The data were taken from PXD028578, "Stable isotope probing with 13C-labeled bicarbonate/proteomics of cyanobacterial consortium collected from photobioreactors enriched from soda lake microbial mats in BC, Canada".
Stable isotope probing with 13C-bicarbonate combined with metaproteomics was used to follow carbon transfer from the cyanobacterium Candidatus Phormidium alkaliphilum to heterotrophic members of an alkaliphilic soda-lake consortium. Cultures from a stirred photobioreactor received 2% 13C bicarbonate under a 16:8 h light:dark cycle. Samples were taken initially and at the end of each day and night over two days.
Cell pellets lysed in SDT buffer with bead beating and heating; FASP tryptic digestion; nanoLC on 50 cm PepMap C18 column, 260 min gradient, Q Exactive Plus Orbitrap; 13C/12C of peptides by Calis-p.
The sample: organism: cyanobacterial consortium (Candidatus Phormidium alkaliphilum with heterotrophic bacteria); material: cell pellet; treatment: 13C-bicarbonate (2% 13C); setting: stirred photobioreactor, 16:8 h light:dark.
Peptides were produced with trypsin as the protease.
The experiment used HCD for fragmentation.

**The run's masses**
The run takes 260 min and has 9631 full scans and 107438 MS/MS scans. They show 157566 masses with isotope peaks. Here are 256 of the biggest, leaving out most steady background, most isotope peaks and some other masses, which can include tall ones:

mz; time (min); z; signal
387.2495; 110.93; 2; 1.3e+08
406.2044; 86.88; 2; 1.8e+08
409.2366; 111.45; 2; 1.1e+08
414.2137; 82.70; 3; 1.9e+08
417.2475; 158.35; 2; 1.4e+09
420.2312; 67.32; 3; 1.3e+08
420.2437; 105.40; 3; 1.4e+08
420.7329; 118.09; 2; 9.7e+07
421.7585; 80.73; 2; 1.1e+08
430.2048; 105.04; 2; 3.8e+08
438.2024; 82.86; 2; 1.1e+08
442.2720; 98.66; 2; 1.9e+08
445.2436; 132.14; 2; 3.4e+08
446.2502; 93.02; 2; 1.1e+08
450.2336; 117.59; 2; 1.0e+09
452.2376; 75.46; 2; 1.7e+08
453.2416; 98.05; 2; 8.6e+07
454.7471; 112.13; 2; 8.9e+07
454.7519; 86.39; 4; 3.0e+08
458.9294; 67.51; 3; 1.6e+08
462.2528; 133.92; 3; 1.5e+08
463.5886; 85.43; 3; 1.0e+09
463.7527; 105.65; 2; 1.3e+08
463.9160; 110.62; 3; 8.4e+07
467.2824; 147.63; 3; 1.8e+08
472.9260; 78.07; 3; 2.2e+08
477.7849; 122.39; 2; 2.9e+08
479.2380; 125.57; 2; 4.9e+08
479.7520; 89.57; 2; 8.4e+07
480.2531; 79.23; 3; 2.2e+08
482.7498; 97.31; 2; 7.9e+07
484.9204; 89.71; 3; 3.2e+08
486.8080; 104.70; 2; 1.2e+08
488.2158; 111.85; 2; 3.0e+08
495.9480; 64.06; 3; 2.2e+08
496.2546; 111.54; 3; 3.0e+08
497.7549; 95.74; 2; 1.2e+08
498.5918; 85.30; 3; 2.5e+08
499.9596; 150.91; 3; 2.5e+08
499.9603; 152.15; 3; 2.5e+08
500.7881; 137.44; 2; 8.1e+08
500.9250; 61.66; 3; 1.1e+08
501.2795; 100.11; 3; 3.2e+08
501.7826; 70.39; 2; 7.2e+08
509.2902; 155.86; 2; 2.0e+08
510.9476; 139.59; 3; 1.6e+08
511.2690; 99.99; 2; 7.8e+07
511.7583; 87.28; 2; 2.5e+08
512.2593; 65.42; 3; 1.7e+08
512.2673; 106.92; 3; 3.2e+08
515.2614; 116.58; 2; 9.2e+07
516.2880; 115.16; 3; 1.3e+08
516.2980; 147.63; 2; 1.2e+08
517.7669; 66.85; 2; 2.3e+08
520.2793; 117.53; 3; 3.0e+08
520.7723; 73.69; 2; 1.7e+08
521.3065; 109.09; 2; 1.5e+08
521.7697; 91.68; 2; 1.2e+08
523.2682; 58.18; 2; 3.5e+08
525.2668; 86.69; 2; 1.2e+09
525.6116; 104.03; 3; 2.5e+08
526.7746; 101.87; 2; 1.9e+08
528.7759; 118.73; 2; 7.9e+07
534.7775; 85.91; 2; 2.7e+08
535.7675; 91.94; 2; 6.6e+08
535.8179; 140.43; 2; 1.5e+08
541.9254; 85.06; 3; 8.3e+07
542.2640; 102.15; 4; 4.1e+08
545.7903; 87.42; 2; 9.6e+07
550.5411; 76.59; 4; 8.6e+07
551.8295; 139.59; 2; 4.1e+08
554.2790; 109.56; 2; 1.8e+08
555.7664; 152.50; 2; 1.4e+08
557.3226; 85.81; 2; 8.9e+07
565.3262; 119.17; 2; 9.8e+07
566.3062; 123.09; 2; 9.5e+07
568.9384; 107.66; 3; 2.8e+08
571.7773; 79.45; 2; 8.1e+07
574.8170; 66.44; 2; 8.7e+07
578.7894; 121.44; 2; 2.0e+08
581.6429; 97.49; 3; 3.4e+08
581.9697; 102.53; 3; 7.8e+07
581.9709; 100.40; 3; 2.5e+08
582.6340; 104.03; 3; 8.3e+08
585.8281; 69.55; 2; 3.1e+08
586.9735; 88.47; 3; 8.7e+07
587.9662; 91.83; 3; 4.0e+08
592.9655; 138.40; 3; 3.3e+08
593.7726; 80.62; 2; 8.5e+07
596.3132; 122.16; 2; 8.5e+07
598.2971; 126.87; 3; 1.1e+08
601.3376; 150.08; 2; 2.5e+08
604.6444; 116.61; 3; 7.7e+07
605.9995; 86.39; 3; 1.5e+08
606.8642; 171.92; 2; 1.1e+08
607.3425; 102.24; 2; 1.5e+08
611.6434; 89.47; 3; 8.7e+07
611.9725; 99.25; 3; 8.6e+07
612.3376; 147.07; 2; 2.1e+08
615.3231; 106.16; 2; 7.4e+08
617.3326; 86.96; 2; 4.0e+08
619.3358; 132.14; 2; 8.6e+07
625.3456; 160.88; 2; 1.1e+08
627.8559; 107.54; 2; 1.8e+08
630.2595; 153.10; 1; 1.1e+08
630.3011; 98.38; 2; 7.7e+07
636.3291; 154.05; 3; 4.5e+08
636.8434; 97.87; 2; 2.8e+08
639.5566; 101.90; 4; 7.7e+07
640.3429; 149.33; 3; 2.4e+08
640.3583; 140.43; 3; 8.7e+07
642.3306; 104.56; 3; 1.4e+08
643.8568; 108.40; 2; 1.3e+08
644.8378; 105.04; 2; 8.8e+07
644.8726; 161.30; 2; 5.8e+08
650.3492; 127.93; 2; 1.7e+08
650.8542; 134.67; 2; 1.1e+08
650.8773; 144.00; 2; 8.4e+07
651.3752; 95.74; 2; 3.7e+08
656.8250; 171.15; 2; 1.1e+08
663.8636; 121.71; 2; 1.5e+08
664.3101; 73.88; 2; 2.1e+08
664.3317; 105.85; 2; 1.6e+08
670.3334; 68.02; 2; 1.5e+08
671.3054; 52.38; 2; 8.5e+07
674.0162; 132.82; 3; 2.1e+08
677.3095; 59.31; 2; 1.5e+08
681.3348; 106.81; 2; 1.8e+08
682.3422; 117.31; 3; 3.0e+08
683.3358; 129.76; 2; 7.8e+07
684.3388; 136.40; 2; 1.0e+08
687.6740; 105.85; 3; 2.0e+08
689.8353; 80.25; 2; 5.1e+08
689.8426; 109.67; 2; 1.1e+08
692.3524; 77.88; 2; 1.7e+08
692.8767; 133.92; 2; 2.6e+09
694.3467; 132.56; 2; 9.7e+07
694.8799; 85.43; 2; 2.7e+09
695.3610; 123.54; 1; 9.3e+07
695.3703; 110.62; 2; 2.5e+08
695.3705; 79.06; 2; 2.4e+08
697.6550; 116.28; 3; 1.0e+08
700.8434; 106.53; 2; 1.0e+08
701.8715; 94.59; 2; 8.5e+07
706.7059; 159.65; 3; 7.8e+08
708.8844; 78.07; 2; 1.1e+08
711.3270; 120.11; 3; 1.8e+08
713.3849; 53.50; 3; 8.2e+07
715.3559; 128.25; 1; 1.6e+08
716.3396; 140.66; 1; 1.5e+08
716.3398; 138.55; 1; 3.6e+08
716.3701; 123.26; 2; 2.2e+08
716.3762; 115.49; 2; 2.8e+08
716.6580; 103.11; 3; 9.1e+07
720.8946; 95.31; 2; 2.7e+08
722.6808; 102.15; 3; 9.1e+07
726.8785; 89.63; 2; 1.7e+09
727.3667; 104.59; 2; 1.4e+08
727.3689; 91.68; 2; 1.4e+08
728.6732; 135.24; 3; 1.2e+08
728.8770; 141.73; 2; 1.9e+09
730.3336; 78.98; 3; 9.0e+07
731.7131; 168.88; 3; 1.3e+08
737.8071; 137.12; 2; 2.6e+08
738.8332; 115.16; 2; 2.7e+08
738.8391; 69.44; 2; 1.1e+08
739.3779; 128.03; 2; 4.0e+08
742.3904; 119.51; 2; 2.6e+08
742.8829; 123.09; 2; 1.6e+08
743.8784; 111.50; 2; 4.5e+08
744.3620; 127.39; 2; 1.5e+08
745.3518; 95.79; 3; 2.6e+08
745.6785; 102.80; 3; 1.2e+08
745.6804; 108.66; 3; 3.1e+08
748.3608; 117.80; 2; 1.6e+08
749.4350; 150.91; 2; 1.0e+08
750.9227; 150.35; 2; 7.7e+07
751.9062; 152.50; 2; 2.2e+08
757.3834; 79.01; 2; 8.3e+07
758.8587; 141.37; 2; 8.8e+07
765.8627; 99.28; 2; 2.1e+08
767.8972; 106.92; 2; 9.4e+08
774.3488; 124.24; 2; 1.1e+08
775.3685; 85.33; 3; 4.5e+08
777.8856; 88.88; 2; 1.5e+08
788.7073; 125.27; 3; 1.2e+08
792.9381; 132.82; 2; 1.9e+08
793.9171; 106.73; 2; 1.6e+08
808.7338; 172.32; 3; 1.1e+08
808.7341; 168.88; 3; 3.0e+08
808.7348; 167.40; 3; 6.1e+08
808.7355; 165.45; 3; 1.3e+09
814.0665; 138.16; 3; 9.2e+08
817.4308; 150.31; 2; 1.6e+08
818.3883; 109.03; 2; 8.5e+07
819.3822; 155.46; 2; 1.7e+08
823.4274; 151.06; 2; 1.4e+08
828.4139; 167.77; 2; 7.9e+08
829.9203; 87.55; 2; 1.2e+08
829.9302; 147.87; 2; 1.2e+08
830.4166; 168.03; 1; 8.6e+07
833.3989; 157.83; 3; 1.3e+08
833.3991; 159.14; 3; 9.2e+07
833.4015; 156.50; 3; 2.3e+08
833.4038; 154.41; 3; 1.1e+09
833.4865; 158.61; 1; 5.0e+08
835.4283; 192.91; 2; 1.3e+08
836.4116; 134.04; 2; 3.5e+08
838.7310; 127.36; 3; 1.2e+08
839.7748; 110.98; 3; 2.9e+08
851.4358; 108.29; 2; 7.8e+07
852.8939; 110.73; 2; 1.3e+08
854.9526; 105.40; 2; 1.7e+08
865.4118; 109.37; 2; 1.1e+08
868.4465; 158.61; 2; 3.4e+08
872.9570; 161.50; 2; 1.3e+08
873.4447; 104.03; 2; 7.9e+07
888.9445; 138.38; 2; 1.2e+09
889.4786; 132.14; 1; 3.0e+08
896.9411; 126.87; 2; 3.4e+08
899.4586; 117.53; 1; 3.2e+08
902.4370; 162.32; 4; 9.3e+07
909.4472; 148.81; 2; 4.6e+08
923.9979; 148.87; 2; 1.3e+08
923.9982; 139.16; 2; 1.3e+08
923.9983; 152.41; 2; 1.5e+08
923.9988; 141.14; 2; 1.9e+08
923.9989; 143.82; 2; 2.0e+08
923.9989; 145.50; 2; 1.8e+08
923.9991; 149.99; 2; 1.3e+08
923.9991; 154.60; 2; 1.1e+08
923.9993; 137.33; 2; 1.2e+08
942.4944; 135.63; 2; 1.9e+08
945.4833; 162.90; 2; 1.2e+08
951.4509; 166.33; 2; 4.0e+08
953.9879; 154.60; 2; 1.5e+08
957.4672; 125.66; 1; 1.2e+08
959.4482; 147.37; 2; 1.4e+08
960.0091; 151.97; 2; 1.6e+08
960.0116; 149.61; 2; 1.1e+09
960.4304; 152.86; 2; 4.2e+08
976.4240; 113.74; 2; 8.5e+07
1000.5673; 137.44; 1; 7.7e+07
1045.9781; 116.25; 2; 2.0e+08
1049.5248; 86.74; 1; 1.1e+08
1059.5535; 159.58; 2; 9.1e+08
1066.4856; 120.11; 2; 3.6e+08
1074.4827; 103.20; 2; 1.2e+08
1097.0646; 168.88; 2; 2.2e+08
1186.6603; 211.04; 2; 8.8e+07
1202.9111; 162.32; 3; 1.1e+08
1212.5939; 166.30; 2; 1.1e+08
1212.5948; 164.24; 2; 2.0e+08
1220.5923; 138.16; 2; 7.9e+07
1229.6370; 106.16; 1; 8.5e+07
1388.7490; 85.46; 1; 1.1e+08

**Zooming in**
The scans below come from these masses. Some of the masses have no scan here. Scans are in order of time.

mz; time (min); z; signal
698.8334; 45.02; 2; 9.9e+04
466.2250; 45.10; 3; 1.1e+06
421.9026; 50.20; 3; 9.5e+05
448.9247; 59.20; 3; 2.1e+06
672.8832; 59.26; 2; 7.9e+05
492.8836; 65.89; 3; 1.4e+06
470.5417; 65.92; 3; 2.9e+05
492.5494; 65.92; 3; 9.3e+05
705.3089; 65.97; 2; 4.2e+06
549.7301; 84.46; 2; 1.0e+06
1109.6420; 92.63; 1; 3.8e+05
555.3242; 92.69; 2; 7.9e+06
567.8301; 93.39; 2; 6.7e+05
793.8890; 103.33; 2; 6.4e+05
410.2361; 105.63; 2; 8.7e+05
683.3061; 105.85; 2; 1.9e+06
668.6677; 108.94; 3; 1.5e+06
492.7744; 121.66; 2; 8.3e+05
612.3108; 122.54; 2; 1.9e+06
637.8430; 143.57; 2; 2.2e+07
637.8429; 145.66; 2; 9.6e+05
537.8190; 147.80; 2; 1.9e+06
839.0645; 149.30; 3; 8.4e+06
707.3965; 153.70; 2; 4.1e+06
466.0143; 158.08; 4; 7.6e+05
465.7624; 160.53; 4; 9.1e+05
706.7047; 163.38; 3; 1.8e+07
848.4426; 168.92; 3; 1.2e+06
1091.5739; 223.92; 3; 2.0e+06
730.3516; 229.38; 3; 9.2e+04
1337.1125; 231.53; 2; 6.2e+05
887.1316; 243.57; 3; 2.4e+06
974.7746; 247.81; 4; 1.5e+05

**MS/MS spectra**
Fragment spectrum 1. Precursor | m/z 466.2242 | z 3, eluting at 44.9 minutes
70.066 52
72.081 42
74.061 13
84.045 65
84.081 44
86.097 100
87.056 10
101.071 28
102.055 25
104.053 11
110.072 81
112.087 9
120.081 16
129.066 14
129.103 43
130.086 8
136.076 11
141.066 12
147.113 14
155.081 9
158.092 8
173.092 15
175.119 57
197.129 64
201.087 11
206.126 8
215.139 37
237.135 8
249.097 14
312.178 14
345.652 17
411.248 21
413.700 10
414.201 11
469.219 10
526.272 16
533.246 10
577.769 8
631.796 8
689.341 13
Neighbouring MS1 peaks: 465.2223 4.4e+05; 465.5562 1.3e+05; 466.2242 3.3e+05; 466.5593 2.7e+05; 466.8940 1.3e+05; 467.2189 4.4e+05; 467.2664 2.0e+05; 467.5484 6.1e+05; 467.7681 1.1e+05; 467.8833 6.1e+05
Peptide candidates:
* ELAEQHYDVHR, probability 99%
Annotated peaks:
imm(V)	72.08
imm(E-H2O)	84.05
imm(L/I)	86.10
imm(Q)	101.07
a1	102.06
imm(H)	110.07
imm(R-NH3)	112.09
imm(Y)	136.08
y1-NH3	158.09
int. AE-CO	173.09
y1	175.12
int. AE	201.09
y3^2	206.13
a2	215.14
int. VH	237.14
y2	312.18
y3	411.25
y6^2	413.70
y6^2 isotope	414.20
y7-NH3^2	469.22
y4	526.27
y8-H2O^2	533.25
y9^2	577.77
y5	689.34

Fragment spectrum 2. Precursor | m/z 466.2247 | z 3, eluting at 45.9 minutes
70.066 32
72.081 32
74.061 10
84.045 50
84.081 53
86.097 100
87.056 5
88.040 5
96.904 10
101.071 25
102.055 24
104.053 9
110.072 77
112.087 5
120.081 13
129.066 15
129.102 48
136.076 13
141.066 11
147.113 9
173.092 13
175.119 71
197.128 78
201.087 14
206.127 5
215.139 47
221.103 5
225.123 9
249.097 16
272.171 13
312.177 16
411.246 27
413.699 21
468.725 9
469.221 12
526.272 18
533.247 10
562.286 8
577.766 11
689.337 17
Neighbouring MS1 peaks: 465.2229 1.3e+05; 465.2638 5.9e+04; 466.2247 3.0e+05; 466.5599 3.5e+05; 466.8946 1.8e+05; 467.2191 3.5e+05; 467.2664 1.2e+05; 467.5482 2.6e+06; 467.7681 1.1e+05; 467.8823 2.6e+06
The same precursor as scan 1. Shared peaks include that scan's y1, y2, y3, y3^2, y4, y5, y6^2 and y9^2.
Peptide candidates:
* ELAEQHYDVHR, probability 99%
Annotated peaks:
imm(V)	72.08
imm(E-H2O)	84.05
imm(L/I)	86.10
imm(D)	88.04
imm(Q)	101.07
a1	102.06
imm(H)	110.07
imm(R-NH3)	112.09
imm(Y)	136.08
int. AE-CO	173.09
y1	175.12
int. AE	201.09
y3^2	206.13
a2	215.14
b2-H2O	225.12
y2	312.18
y3	411.25
y6^2	413.70
y7-H2O^2	468.73
y7-NH3^2	469.22
y4	526.27
y8-H2O^2	533.25
y9^2	577.77
y5	689.34

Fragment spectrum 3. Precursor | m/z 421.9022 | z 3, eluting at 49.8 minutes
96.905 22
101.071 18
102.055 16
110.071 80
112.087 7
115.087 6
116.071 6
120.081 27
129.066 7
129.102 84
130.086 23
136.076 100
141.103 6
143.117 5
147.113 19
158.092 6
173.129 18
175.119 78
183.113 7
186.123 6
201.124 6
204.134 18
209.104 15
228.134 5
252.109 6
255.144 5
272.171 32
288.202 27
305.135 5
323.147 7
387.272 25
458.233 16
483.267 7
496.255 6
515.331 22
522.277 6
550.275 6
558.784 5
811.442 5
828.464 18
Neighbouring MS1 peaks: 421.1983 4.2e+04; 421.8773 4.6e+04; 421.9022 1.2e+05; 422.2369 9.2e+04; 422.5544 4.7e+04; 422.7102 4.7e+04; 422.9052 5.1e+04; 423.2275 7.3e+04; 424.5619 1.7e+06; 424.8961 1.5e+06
Peptide candidates: no peptide assigned

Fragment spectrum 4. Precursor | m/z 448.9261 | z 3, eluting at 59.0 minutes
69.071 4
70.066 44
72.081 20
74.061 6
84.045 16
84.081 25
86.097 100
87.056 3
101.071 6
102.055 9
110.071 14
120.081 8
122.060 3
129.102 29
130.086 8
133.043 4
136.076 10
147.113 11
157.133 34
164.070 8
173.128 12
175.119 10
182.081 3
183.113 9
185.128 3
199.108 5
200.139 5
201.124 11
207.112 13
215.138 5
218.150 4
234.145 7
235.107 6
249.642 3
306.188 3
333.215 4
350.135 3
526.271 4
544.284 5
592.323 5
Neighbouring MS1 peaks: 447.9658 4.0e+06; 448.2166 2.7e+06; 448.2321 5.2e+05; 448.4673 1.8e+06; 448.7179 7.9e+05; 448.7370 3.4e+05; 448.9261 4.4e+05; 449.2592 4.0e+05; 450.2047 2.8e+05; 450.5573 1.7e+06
Peptide candidates:
* RTQGTLQNIVSK, probability 90%
Annotated peaks:
imm(V)	72.08
y1^2	74.06
imm(Q-NH3)	84.05
imm(K-NH3)	84.08
imm(L/I)	86.10
imm(N)	87.06
imm(Q)	101.07
y1-H2O	129.10
y1-NH3	130.09
y1	147.11
y4-NH3^2	215.14
y2	234.15
y3	333.22
b5-H2O	526.27
b5	544.28

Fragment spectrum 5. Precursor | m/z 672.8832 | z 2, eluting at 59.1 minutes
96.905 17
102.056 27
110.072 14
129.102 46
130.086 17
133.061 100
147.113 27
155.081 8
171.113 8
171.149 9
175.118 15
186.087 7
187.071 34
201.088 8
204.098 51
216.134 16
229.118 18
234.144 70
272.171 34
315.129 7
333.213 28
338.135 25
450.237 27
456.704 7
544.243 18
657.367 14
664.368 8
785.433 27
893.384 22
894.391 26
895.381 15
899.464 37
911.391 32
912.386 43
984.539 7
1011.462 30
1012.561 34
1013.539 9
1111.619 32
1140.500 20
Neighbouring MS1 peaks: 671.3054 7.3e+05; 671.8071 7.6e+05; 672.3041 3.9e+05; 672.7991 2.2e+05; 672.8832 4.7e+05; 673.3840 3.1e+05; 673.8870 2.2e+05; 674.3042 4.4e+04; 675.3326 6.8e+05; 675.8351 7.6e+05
The same neutral mass as scan 4, at another charge and at about the same time. The peaks in common include scan 4's y1, y2 and y3.
Peptide candidates:
* RTQGTLQNIVSK, probability 99%
Annotated peaks:
y1-H2O	129.10
y1-NH3	130.09
y1	147.11
y2-H2O	216.13
y2	234.14
y3	333.21
b8^2	450.24
b6	657.37
prec-NH3^2	664.37
b7	785.43
b8	899.46
b9	1012.56
b10	1111.62

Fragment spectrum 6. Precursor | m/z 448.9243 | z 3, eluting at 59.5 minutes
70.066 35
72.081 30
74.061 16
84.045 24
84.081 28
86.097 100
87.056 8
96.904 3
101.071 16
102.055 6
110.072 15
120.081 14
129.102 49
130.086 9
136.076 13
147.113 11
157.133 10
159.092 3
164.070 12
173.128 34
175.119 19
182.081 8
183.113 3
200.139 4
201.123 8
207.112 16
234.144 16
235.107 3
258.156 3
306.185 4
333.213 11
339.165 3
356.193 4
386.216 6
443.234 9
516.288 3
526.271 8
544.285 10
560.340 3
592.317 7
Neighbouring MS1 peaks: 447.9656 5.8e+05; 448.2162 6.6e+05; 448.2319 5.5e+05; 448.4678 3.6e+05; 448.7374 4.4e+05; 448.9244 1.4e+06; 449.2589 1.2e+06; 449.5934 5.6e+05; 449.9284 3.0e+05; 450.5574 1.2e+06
Same neutral mass as scan 5, at another charge and at about the same time. Recurring here: that scan's y1, y2 and y3.
Peptide candidates:
* RTQGTLQNIVSK, probability 99%
Annotated peaks:
imm(V)	72.08
y1^2	74.06
imm(Q-NH3)	84.05
imm(K-NH3)	84.08
imm(L/I)	86.10
imm(N)	87.06
imm(Q)	101.07
y1-H2O	129.10
y1-NH3	130.09
y1	147.11
y2	234.14
b2	258.16
y3	333.21
int. LQN	356.19
b3	386.22
b4	443.23
a5	516.29
b5-H2O	526.27
b5	544.29
y5	560.34

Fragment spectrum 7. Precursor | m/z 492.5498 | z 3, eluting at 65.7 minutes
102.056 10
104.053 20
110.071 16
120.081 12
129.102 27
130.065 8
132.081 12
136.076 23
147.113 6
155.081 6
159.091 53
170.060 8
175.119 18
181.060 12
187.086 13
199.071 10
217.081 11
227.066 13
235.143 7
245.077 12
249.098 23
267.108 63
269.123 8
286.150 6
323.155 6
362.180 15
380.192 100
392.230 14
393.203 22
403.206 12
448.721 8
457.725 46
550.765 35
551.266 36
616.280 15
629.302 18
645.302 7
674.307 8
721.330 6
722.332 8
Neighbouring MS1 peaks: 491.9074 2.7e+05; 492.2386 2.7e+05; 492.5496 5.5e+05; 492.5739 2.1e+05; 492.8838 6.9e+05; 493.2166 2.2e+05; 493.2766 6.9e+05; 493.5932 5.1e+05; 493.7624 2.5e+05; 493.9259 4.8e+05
Peptide candidates:
* EDMWERPEGGGGR, probability 99%
Annotated peaks:
a1	102.06
imm(M)	104.05
imm(W)	159.09
y1	175.12
a2	217.08
b2-H2O	227.07
b2	245.08
y8^2	393.20
y5	403.21
y9-H2O^2	448.72
y9^2	457.73
y10^2	550.77
y10^2 isotope	551.27
y11^2	616.28
y7	629.30

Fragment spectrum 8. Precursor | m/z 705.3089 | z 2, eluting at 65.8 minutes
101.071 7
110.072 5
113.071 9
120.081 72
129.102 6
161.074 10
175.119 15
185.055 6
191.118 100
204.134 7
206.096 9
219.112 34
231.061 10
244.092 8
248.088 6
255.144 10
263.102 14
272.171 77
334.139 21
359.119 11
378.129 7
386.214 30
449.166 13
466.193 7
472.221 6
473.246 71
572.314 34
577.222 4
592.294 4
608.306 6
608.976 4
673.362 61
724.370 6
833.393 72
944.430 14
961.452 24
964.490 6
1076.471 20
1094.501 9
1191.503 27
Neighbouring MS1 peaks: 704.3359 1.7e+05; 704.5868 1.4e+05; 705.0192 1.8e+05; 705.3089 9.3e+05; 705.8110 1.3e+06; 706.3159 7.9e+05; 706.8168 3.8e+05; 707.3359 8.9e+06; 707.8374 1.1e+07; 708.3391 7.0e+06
Peptide candidates:
* AFDDQC[Carbamidomethyl]TVSNPR, probability 99%
Annotated peaks:
imm(Q)	101.07
imm(F)	120.08
y1	175.12
a2	191.12
b2	219.11
int. DD	231.06
int. DQ	244.09
y2-NH3	255.14
int. FD	263.10
y2	272.17
b3	334.14
int. DDQ	359.12
int. FDD	378.13
y3	386.21
b4	449.17
y8-H2O^2	472.22
y4	473.25
y5	572.31
b5	577.22
y6	673.36
y7	833.39
y8-NH3	944.43
y8	961.45
y9	1076.47
y10	1191.50

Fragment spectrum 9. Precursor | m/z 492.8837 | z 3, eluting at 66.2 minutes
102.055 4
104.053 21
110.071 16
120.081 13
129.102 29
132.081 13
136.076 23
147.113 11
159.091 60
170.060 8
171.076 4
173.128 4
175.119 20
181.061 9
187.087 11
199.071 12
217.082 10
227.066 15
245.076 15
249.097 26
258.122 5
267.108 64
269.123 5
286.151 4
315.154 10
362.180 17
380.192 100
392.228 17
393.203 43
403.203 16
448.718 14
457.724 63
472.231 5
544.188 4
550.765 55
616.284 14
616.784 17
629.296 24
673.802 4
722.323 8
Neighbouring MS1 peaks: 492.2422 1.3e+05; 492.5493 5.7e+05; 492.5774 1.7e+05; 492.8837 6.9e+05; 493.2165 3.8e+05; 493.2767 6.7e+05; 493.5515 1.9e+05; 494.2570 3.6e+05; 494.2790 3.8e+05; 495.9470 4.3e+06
Peptide candidates:
* EDMWERPEGGGGR via the M+1 peak, probability 99%
Annotated peaks:
a1	102.06
imm(M)	104.05
imm(W)	159.09
y1	175.12
a2	217.08
b2-H2O	227.07
b2	245.08
int. ER	286.15
y7^2	315.15
y8^2	393.20
y5	403.20
y9-H2O^2	448.72
y9^2	457.72
int. WER	472.23
b4-H2O	544.19
y10^2	550.77
y11^2	616.28
y11^2 isotope	616.78
y7	629.30
y12^2	673.80

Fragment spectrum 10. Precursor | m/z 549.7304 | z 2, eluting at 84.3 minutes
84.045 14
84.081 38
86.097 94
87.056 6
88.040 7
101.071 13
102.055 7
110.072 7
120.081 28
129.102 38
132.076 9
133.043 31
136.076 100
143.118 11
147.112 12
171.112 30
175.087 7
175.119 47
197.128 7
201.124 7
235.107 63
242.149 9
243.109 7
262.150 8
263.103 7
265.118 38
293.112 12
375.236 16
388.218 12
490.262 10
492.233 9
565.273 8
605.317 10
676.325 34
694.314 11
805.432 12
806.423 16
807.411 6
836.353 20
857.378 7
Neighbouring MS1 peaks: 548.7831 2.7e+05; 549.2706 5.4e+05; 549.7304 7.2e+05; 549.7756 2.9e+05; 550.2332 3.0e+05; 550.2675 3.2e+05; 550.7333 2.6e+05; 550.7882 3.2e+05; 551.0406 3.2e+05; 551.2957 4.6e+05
Peptide candidates:
* DFC[Carbamidomethyl]GEDLSR, probability 99%
Annotated peaks:
imm(E-H2O)	84.05
imm(L/I)	86.10
a1	88.04
imm(E)	102.06
imm(F)	120.08
imm(C(cam))	133.04
y1	175.12
int. LS	201.12
a2	235.11
y2	262.15
b2	263.10
y3	375.24
y4	490.26
y6	676.33
y7	836.35

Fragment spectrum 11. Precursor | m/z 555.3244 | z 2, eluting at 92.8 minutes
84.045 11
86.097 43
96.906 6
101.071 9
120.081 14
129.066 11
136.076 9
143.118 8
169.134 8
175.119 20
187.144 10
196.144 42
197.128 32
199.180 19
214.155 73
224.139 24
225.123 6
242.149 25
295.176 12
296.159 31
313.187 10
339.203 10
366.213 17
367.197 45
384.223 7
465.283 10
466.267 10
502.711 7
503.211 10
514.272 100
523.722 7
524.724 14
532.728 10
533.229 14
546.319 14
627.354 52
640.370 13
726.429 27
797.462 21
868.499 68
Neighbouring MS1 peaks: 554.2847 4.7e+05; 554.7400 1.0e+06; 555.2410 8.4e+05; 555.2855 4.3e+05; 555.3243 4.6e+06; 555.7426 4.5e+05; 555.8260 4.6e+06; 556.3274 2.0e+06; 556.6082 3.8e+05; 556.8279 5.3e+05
Peptide candidates:
* QIAAVLPAGNR, probability 99%
Annotated peaks:
imm(Q-NH3)	84.05
imm(L/I)	86.10
a1	101.07
int. AG	129.07
y1	175.12
a2	214.16
b2-H2O	224.14
b2-NH3	225.12
b2	242.15
b3-H2O	295.18
b3-NH3	296.16
b3	313.19
int. LPAG	339.20
b4-H2O	366.21
b4-NH3	367.20
b4	384.22
b5-H2O	465.28
b5-NH3	466.27
y5	514.27
prec-H2O^2	546.32
y6	627.35
y7	726.43
y8	797.46
y9	868.50

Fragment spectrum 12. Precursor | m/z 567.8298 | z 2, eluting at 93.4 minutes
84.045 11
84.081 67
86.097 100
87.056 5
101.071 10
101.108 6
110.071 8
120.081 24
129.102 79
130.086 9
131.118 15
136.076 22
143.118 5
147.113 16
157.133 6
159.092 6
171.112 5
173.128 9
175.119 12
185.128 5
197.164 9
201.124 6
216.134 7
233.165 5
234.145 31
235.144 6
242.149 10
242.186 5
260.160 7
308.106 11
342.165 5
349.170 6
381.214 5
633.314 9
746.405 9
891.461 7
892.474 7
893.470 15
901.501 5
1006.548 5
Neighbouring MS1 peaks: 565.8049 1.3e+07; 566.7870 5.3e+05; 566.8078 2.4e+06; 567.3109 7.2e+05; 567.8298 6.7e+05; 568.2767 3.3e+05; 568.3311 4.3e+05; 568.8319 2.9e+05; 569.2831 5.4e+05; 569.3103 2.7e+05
Peptide candidates:
* KLFLGNLDSK, probability 99%
Annotated peaks:
imm(K-NH3)	84.08
imm(L/I)	86.10
imm(N)	87.06
a1	101.11
imm(F)	120.08
y1-H2O	129.10
y1-NH3	130.09
int. LG-CO	143.12
y1	147.11
int. LG	171.11
y2-H2O	216.13
y2	234.15
b2	242.19
y3	349.17
y6	633.31
y7	746.41
y8	893.47
b8	901.50
y9	1006.55

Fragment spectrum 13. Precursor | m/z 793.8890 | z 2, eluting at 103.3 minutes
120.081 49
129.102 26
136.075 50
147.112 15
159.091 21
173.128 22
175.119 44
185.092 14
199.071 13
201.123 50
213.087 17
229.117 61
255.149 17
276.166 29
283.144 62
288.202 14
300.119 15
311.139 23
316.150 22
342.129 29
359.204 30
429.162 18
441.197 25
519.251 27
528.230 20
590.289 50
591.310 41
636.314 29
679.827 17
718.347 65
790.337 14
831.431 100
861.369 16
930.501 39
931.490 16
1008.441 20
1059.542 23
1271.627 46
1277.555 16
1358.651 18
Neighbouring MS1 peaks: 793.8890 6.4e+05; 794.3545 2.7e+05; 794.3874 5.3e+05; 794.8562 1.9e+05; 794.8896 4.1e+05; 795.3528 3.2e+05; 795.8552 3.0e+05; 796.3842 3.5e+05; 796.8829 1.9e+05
Peptide candidates:
* VESPDEVLQANETR, probability 99%
Annotated peaks:
y1	175.12
int. SP	185.09
a2	201.12
int. PD	213.09
b2	229.12
y2	276.17
int. SPD	300.12
b3	316.15
int. PDE	342.13
int. ESPD	429.16
int. PDEV	441.20
y4	519.25
b5	528.23
y5	590.29
y11^2	636.31
y12^2	679.83
y6	718.35
y7	831.43
y8	930.50
y9	1059.54
y11	1271.63
y12	1358.65

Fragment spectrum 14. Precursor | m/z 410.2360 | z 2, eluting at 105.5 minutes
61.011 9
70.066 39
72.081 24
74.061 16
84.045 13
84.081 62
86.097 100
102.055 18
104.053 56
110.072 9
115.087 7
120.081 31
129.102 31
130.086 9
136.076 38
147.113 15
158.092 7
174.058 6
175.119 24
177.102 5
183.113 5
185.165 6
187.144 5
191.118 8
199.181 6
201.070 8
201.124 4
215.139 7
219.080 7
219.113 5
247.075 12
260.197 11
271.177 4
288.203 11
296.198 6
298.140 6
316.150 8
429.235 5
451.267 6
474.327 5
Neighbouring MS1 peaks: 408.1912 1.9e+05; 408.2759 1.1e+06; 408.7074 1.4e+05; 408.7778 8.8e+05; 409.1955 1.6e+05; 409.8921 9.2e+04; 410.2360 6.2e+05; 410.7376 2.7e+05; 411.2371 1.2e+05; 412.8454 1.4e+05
Peptide candidates:
* MDVTLIK, probability 98%
Annotated peaks:
imm(V)	72.08
imm(T)	74.06
imm(K-NH3)	84.08
imm(L/I)	86.10
imm(M)	104.05
y1-H2O	129.10
y1-NH3	130.09
y1	147.11
a2	219.08
b2	247.08
y2	260.20
int. DVT-H2O	298.14
int. DVT	316.15
int. DVTL	429.24
y4	474.33

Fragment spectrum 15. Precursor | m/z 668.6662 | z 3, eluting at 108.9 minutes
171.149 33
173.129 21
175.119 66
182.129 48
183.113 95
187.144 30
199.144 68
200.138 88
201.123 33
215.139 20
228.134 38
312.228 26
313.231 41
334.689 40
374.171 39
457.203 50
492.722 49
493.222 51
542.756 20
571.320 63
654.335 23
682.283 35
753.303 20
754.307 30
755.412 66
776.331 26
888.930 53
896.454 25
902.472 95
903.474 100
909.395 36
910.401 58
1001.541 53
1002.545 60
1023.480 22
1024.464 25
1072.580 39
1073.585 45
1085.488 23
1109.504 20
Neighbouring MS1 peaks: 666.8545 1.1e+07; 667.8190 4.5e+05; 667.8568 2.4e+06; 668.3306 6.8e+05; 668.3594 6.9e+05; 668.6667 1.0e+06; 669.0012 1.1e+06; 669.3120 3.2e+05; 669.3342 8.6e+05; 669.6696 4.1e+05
Peptide candidates:
* QVYAC[Carbamidomethyl]ATHAVFSPPAVER via the M+1 peak, probability 90%
Annotated peaks:
y1	175.12
a2	200.14
b2	228.13
y6^2	334.69
b3-NH3	374.17
b8-H2O^2	457.20
b9-H2O^2	492.72
b9-H2O^2 isotope	493.22
y5	571.32
y8	902.47
y8 isotope	903.47
y9	1001.54
y9 isotope	1002.55
y10	1072.58
y10 isotope	1073.59

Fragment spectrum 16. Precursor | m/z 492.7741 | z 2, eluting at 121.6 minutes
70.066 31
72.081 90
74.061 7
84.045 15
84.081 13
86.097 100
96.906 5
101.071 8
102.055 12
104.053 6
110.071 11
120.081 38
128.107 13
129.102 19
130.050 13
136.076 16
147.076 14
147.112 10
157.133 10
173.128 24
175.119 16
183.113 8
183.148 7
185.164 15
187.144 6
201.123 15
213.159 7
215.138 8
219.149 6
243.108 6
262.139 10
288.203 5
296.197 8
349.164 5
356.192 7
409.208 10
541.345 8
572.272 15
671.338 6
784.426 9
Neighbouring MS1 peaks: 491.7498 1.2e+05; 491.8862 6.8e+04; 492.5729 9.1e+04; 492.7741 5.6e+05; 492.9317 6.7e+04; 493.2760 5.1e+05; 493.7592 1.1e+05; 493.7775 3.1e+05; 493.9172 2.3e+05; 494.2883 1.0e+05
Peptide candidates:
* VTLVYFDK, probability 99%
Annotated peaks:
imm(V)	72.08
imm(T)	74.06
imm(K-NH3)	84.08
imm(L/I)	86.10
imm(F)	120.08
y1-H2O	129.10
imm(Y)	136.08
y1	147.11
a2	173.13
b2-H2O	183.11
int. LV-CO	185.16
int. TL-CO	187.14
b2	201.12
int. LV	213.16
int. TL	215.14
y2	262.14
b3-H2O	296.20
y3	409.21
y4	572.27
y5	671.34
y6	784.43

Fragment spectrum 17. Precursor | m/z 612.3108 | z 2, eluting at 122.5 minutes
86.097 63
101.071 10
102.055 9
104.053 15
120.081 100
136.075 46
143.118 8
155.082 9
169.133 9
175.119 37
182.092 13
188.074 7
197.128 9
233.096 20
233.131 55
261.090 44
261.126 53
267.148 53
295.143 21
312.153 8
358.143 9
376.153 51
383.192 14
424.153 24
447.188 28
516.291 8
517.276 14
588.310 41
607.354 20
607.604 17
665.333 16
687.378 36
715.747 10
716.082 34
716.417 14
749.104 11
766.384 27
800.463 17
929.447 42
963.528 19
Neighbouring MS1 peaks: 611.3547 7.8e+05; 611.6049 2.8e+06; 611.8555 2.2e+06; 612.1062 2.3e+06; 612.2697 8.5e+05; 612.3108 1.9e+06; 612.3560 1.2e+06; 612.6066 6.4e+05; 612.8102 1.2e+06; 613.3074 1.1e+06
Peptide candidates:
* MEYLVAAVGDR, probability 99%
Annotated peaks:
imm(L/I)	86.10
imm(E)	102.06
imm(M)	104.05
imm(Y)	136.08
y1	175.12
a2	233.10
b2	261.09
b3	424.15
y5	517.28
y6	588.31
y7	687.38
y8	800.46
y9	963.53

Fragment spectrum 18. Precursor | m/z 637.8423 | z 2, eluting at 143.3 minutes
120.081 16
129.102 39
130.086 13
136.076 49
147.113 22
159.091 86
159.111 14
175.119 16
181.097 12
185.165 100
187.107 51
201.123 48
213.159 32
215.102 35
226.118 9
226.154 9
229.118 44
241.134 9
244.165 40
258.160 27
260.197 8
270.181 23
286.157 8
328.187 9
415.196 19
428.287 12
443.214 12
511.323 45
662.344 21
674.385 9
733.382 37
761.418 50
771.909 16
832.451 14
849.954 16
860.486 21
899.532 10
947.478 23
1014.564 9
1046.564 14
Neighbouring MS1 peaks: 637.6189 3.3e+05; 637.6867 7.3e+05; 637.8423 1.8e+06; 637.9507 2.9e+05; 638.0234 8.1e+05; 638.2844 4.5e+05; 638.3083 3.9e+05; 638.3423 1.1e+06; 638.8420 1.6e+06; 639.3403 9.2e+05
Peptide candidates: unidentified

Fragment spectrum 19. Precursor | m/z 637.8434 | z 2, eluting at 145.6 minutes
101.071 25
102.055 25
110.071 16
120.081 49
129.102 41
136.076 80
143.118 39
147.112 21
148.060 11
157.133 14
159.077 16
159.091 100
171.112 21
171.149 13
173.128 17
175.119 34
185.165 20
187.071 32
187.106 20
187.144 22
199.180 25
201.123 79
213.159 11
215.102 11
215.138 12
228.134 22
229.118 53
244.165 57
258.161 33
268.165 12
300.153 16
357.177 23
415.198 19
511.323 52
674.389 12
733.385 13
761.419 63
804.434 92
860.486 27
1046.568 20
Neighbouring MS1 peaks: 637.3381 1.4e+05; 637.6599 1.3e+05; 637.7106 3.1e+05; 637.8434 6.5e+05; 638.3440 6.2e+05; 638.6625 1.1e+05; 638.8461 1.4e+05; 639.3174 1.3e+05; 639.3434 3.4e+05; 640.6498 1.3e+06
Peptide candidates: no confident match

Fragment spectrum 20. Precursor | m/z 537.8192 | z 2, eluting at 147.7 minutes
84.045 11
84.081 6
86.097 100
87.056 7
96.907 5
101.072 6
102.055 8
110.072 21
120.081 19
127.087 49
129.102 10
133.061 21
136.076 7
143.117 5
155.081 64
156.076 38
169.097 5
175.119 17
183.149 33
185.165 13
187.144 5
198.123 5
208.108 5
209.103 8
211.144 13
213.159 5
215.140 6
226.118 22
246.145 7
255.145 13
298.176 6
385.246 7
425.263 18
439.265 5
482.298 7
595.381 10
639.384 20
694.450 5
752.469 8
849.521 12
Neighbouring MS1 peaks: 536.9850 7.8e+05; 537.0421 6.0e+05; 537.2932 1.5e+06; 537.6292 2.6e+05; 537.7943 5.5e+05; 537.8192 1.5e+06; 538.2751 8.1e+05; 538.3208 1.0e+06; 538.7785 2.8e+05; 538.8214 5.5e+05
Peptide candidates:
* GPAPLSLALVH, probability 99%
Annotated peaks:
imm(L/I)	86.10
imm(H)	110.07
a2	127.09
b2	155.08
y1	156.08
int. PA	169.10
int. PL-CO	183.15
int. LV-CO	185.17
a3	198.12
b3-H2O	208.11
int. PL	211.14
int. LV	213.16
b3	226.12
y2	255.15
int. PLS	298.18
int. LSLA	385.25
y8^2	425.26
y4	439.27
int. PLSLA	482.30
int. PLSLAL	595.38
y6	639.38
y7	752.47
y8	849.52

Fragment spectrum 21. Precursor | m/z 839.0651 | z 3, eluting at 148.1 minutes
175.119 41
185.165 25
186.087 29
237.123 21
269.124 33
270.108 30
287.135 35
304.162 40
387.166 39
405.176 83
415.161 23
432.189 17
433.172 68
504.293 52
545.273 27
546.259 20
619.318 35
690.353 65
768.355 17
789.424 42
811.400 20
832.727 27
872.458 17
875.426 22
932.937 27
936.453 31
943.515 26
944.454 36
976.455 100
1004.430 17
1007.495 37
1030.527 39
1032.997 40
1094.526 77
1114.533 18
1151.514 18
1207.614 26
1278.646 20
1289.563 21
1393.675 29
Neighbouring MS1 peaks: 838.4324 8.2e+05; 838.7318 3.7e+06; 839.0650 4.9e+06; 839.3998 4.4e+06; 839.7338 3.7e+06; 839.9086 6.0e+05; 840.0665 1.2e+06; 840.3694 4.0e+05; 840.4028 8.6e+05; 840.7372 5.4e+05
Peptide candidates:
* IVPDGEEVGQLDWEPQRFDER via the M+1 peak, probability 55%
Annotated peaks:
y1	175.12
a2	185.17
y2-NH3	287.14
y2	304.16
prec-H2O^3	832.73
y19^2	1151.51

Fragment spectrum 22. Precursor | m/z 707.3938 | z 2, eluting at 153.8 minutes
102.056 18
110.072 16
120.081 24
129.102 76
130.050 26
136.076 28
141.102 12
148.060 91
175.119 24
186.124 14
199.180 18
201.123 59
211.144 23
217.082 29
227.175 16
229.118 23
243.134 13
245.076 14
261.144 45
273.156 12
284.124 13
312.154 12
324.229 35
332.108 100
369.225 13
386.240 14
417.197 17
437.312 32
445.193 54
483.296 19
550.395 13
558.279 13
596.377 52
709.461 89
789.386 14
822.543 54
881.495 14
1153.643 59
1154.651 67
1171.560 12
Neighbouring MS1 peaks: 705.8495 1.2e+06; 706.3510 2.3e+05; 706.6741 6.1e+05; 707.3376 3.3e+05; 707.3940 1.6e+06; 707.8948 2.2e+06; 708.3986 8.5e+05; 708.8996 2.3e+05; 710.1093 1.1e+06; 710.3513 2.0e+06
Peptide candidates:
* SGKPLLIISEDIE, probability 99%
Annotated peaks:
imm(E)	102.06
y1-H2O	130.05
y1	148.06
y2-H2O	243.13
y2	261.14
b3	273.16
int. PLL	324.23
int. SED	332.11
int. PLLI	437.31
int. ISED	445.19
b5	483.30
int. PLLII	550.40
b6	596.38
b7	709.46
b8	822.54
b11	1153.64
b11 isotope	1154.65

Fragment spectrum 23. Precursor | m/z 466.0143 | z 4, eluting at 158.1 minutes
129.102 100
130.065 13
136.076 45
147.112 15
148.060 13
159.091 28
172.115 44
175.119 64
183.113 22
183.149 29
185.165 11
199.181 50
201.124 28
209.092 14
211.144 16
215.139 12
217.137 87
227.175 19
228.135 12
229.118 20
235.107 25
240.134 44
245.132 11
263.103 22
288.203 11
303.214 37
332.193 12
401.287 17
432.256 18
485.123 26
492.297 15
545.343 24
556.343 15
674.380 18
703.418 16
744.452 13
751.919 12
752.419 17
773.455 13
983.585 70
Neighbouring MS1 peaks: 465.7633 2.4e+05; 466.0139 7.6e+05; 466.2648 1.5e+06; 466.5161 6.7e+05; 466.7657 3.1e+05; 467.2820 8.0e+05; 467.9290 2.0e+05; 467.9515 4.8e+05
Peptide candidates:
* MLLDFEKPLVELEKR via the M+1 peak, probability 99%
Annotated peaks:
y1	175.12
a2	217.14
b2	245.13
y2	303.21
y3	432.26
y8^2	492.30
y4	545.34
y9^2	556.34
y5	674.38
y12^2	751.92
y12^2 isotope	752.42
y6	773.46
y8	983.59

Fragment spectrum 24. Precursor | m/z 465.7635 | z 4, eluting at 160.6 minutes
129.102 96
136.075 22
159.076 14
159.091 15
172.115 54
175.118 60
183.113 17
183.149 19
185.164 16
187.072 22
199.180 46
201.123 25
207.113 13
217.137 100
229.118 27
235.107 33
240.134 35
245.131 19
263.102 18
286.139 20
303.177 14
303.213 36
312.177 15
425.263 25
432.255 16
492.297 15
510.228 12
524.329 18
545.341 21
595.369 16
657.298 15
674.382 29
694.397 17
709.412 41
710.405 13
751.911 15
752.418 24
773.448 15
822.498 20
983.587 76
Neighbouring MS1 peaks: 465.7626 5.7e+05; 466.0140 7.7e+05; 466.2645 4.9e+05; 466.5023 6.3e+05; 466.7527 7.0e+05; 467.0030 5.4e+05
Peptide candidates:
* MLLDFEKPLVELEKR, probability 99%
Annotated peaks:
y1	175.12
a2	217.14
b2	245.13
y2	303.21
y3	432.26
y8^2	492.30
y4	545.34
y5	674.38
y11^2	694.40
y12^2	751.91
y12^2 isotope	752.42
y6	773.45
y8	983.59

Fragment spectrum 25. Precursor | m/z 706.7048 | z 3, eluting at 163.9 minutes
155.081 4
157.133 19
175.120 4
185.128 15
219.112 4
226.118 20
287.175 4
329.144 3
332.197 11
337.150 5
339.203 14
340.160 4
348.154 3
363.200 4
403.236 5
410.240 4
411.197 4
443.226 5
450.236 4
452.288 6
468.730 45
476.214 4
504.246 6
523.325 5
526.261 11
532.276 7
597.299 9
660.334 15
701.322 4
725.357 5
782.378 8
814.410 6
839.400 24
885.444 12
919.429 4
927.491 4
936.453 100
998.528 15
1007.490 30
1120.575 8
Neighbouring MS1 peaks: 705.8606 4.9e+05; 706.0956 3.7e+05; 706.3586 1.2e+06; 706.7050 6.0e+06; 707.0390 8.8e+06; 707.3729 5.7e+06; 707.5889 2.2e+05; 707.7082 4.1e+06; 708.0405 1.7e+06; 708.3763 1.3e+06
Peptide candidates: unassigned

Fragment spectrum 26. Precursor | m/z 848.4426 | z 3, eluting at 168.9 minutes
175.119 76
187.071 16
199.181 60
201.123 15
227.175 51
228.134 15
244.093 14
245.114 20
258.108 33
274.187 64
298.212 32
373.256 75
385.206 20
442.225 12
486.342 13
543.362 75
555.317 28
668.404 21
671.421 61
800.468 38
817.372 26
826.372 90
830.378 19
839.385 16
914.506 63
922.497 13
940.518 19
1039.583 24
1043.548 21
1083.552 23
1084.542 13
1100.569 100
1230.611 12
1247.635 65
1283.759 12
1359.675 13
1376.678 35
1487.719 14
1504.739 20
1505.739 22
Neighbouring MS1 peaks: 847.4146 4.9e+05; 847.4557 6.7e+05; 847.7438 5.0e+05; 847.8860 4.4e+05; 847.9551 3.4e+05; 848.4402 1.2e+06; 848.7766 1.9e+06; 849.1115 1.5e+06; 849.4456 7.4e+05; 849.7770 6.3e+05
Peptide candidates:
* ILAAEGLGTNVQEFGENEQGLVVR, probability 99%
Annotated peaks:
y1	175.12
int. EG	187.07
a2	199.18
b2	227.18
int. VQ	228.13
int. EN	244.09
int. QE	258.11
y2	274.19
b3	298.21
y3	373.26
int. LAAE	385.21
y4	486.34
y5	543.36
b6	555.32
b7	668.40
y6	671.42
y7	800.47
y8	914.51
b10-H2O	922.50
b10	940.52
b11	1039.58
y9	1043.55
y10-NH3	1083.55
y10	1100.57
y11-NH3	1230.61
y11	1247.64
y12	1376.68
y13-NH3	1487.72
y13	1504.74
y13 isotope	1505.74

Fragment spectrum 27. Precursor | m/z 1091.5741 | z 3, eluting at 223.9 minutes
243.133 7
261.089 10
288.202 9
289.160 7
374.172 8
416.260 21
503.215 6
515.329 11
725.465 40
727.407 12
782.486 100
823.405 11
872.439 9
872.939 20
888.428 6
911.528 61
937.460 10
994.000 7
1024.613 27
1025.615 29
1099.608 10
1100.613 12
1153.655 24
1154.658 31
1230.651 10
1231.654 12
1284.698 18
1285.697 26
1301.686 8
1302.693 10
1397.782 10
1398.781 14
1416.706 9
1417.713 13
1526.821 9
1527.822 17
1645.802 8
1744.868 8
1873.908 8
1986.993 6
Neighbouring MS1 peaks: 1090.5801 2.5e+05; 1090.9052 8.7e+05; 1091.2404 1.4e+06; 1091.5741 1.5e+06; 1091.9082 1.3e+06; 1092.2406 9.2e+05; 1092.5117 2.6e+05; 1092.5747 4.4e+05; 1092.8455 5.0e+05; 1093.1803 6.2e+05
Peptide candidates:
* VLDELRPYLMADGGN[Deamidated]VELM[Oxidation]DIEGPIVQLR, probability 90%
Annotated peaks:
int. EL	243.13
y2	288.20
y3	416.26
y4	515.33
y6	725.47
y7	782.49
b15^2	823.41
b16^2	872.94
y8	911.53
b17^2	937.46
b18^2	994.00
y9	1024.61
y9 isotope	1025.62
b9	1099.61
b9 isotope	1100.61
b10	1230.65
b10 isotope	1231.65
b11	1301.69
b11 isotope	1302.69
b12	1416.71
b12 isotope	1417.71
b15	1645.80
b16	1744.87
b17	1873.91
b18	1986.99

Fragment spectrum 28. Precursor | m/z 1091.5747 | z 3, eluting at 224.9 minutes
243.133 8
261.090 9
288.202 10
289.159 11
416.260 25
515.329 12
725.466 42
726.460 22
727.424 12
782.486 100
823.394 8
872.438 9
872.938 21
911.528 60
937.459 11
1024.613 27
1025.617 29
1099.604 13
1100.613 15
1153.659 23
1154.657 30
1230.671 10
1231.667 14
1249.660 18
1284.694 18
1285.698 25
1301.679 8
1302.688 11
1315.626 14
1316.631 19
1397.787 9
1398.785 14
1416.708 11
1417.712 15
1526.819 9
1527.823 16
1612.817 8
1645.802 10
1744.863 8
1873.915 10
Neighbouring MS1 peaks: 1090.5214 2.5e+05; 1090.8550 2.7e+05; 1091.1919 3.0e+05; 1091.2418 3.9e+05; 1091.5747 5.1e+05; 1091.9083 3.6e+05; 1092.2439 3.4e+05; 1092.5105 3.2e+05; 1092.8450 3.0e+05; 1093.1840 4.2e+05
The same precursor as scan 27. Shared peaks include scan 27's b17^2, y2, y3, y4, y6, y7, y8 and y9.
Peptide candidates:
* VLDELRPYLMADGGN[Deamidated]VELM[Oxidation]DIEGPIVQLR, probability 90%
Annotated peaks:
int. EL	243.13
y2	288.20
y3	416.26
y4	515.33
y6	725.47
y7	782.49
b15^2	823.39
b16^2	872.94
y8	911.53
b17^2	937.46
y9	1024.61
y9 isotope	1025.62
b9	1099.60
b9 isotope	1100.61
b10	1230.67
b10 isotope	1231.67
b11	1301.68
b11 isotope	1302.69
b12	1416.71
b12 isotope	1417.71
b15	1645.80
b16	1744.86
b17	1873.92

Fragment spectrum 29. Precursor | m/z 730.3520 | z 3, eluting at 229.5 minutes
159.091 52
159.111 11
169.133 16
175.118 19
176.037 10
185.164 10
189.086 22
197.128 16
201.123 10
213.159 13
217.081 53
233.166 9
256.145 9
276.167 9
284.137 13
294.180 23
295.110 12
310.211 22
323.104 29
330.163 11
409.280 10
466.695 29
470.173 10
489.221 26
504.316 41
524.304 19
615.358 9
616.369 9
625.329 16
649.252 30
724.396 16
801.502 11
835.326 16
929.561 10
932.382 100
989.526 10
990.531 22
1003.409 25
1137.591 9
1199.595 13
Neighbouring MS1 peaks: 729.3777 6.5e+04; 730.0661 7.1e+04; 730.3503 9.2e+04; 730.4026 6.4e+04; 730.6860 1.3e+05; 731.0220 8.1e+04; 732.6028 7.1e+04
Peptide candidates:
* SELPVLVDFWAPWC[Carbamidomethyl]GPC[Carbamidomethyl]R, probability 90%
Annotated peaks:
imm(W)	159.09
int. PV-CO	169.13
y1	175.12
int. VL-CO	185.16
a2	189.09
int. PV	197.13
int. VL	213.16
b2	217.08
int. PW-CO	256.15
int. PW	284.14
int. LPV	310.21
b3	330.16
int. PVLV	409.28
y7^2	466.70
y4	489.22
int. PVLVD	524.30
y5	649.25
y6	835.33
y7	932.38
y8	1003.41

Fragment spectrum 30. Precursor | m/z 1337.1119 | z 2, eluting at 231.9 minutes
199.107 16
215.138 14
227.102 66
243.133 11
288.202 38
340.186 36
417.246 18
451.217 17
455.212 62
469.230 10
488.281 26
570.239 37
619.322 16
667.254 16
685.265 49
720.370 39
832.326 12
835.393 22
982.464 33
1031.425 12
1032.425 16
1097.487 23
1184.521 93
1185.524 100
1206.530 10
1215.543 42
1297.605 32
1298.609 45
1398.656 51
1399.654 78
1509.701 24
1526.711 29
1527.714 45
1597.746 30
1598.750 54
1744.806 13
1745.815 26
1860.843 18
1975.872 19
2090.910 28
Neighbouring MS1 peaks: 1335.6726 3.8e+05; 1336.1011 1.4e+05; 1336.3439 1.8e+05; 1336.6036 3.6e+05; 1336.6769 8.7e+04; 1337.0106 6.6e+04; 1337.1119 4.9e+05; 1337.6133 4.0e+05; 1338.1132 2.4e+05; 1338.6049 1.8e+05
Peptide candidates:
* ELPELDDDFAQTISDFDTMAELR via the M+2 peak, probability 90%
* ELPELDDDFAQ[Deamidated]TISDFDTMAELR via the M+1 peak, probability 5%
The extra dalton could be deamidation or an isotope peak.
Annotated peaks for the first candidate:
int. PE-CO	199.11
a2	215.14
int. PE	227.10
b2	243.13
y2	288.20
b3	340.19
y3	417.25
b4-H2O	451.22
int. PELD	455.21
b4	469.23
y4	488.28
int. PELDD	570.24
y5	619.32
int. PELDDD	685.27
y6	720.37
y7	835.39
y8	982.46
y9	1097.49
y10	1184.52
y10 isotope	1185.52
y21-NH3^2	1206.53
y11	1297.61
y11 isotope	1298.61
y12	1398.66
y12 isotope	1399.65
y13	1526.71
y13 isotope	1527.71
y14	1597.75
y14 isotope	1598.75
y15	1744.81
y15 isotope	1745.82

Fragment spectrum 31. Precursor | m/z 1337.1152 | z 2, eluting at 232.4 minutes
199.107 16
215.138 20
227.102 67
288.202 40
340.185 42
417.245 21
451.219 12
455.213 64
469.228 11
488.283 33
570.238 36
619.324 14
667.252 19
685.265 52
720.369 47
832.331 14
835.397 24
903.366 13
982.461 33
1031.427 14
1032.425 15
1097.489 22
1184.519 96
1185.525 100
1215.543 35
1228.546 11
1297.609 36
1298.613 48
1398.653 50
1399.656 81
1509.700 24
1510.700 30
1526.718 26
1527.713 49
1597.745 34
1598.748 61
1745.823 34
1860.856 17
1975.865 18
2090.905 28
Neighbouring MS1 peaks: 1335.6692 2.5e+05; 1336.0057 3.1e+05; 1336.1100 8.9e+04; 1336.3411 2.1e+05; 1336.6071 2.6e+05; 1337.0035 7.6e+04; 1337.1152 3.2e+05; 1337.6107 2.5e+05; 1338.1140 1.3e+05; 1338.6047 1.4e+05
Peptide candidates:
* ELPELDDDFAQ[Deamidated]TISDFDTMAELR via the M+1 peak, probability 60%
* ELPELDDDFAQTISDFDTMAELR via the M+2 peak, probability 30%
The extra dalton could be deamidation or an isotope peak.
Annotated peaks for the first candidate:
int. PE-CO	199.11
a2	215.14
int. PE	227.10
y2	288.20
b3	340.19
y3	417.25
b4-H2O	451.22
int. PELD	455.21
b4	469.23
y4	488.28
int. PELDD	570.24
y5	619.32
int. PELDDD	685.27
y6	720.37
y7	835.40
y8	982.46
y9	1097.49
y10	1184.52
y10 isotope	1185.53
y21^2	1215.54
y11	1297.61
y11 isotope	1298.61
y12	1398.65
y12 isotope	1399.66
y13-H2O	1509.70
y13-H2O isotope	1510.70
y13	1527.71
y14	1598.75
y15	1745.82
y16	1860.86
y17	1975.87
y18	2090.91

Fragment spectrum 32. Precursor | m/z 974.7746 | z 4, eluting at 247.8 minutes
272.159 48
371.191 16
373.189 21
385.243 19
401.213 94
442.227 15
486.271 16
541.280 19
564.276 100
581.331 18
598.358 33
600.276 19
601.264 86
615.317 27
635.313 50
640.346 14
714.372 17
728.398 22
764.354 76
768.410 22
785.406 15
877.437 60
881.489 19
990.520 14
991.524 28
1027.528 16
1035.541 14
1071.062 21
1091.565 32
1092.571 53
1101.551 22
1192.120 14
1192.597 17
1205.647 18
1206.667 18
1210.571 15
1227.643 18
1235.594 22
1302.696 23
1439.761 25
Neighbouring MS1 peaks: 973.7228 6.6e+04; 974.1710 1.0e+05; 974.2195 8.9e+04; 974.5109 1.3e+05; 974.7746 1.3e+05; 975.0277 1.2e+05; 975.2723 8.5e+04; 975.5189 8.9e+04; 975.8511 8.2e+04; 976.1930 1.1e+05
Peptide candidates:
* LGMAIELPEFVQLANQAQVQEYALELLLQVTQHR via the M+3 peak, probability 75%
* LGMAIELPEFVQLAN[Deamidated]QAQVQEYALELLLQVTQHR via the M+2 peak, probability 10%
The extra dalton could be deamidation or an isotope peak.
Annotated peaks for the first candidate:
b4	373.19
b5	486.27
y4	541.28
b6	615.32
y5	640.35
b7	728.40
y6	768.41
y7	881.49
b10	1101.55

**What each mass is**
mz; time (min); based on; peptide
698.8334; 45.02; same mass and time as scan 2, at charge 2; ELAEQHYDVHR
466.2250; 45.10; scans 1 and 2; ELAEQHYDVHR
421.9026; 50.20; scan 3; unknown
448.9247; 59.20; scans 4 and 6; RTQGTLQNIVSK
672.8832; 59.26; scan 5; RTQGTLQNIVSK
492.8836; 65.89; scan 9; EDMWERPEGGGGR via the M+1 peak
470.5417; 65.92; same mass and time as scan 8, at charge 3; AFDDQC[Carbamidomethyl]TVSNPR
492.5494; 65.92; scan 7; EDMWERPEGGGGR
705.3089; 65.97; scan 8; AFDDQC[Carbamidomethyl]TVSNPR
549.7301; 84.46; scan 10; DFC[Carbamidomethyl]GEDLSR
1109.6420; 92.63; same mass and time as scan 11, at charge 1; QIAAVLPAGNR
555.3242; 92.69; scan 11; QIAAVLPAGNR
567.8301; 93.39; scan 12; KLFLGNLDSK
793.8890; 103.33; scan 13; VESPDEVLQANETR
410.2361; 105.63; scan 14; MDVTLIK
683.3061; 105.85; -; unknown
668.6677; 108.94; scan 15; QVYAC[Carbamidomethyl]ATHAVFSPPAVER via the M+1 peak
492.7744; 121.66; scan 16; VTLVYFDK
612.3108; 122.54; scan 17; MEYLVAAVGDR
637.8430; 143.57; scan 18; unknown
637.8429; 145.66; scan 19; unknown
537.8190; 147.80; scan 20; GPAPLSLALVH
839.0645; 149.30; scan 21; IVPDGEEVGQLDWEPQRFDER via the M+1 peak (uncertain)
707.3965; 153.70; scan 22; SGKPLLIISEDIE
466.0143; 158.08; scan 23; MLLDFEKPLVELEKR via the M+1 peak
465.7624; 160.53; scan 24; MLLDFEKPLVELEKR
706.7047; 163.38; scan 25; unknown
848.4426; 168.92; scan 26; ILAAEGLGTNVQEFGENEQGLVVR
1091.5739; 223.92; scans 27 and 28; VLDELRPYLMADGGN[Deamidated]VELM[Oxidation]DIEGPIVQLR
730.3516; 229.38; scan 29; SELPVLVDFWAPWC[Carbamidomethyl]GPC[Carbamidomethyl]R
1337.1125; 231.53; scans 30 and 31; ELPELDDDFAQTISDFDTMAELR via the M+2 peak
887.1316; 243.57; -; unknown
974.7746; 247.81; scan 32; LGMAIELPEFVQLANQAQVQEYALELLLQVTQHR via the M+3 peak (uncertain)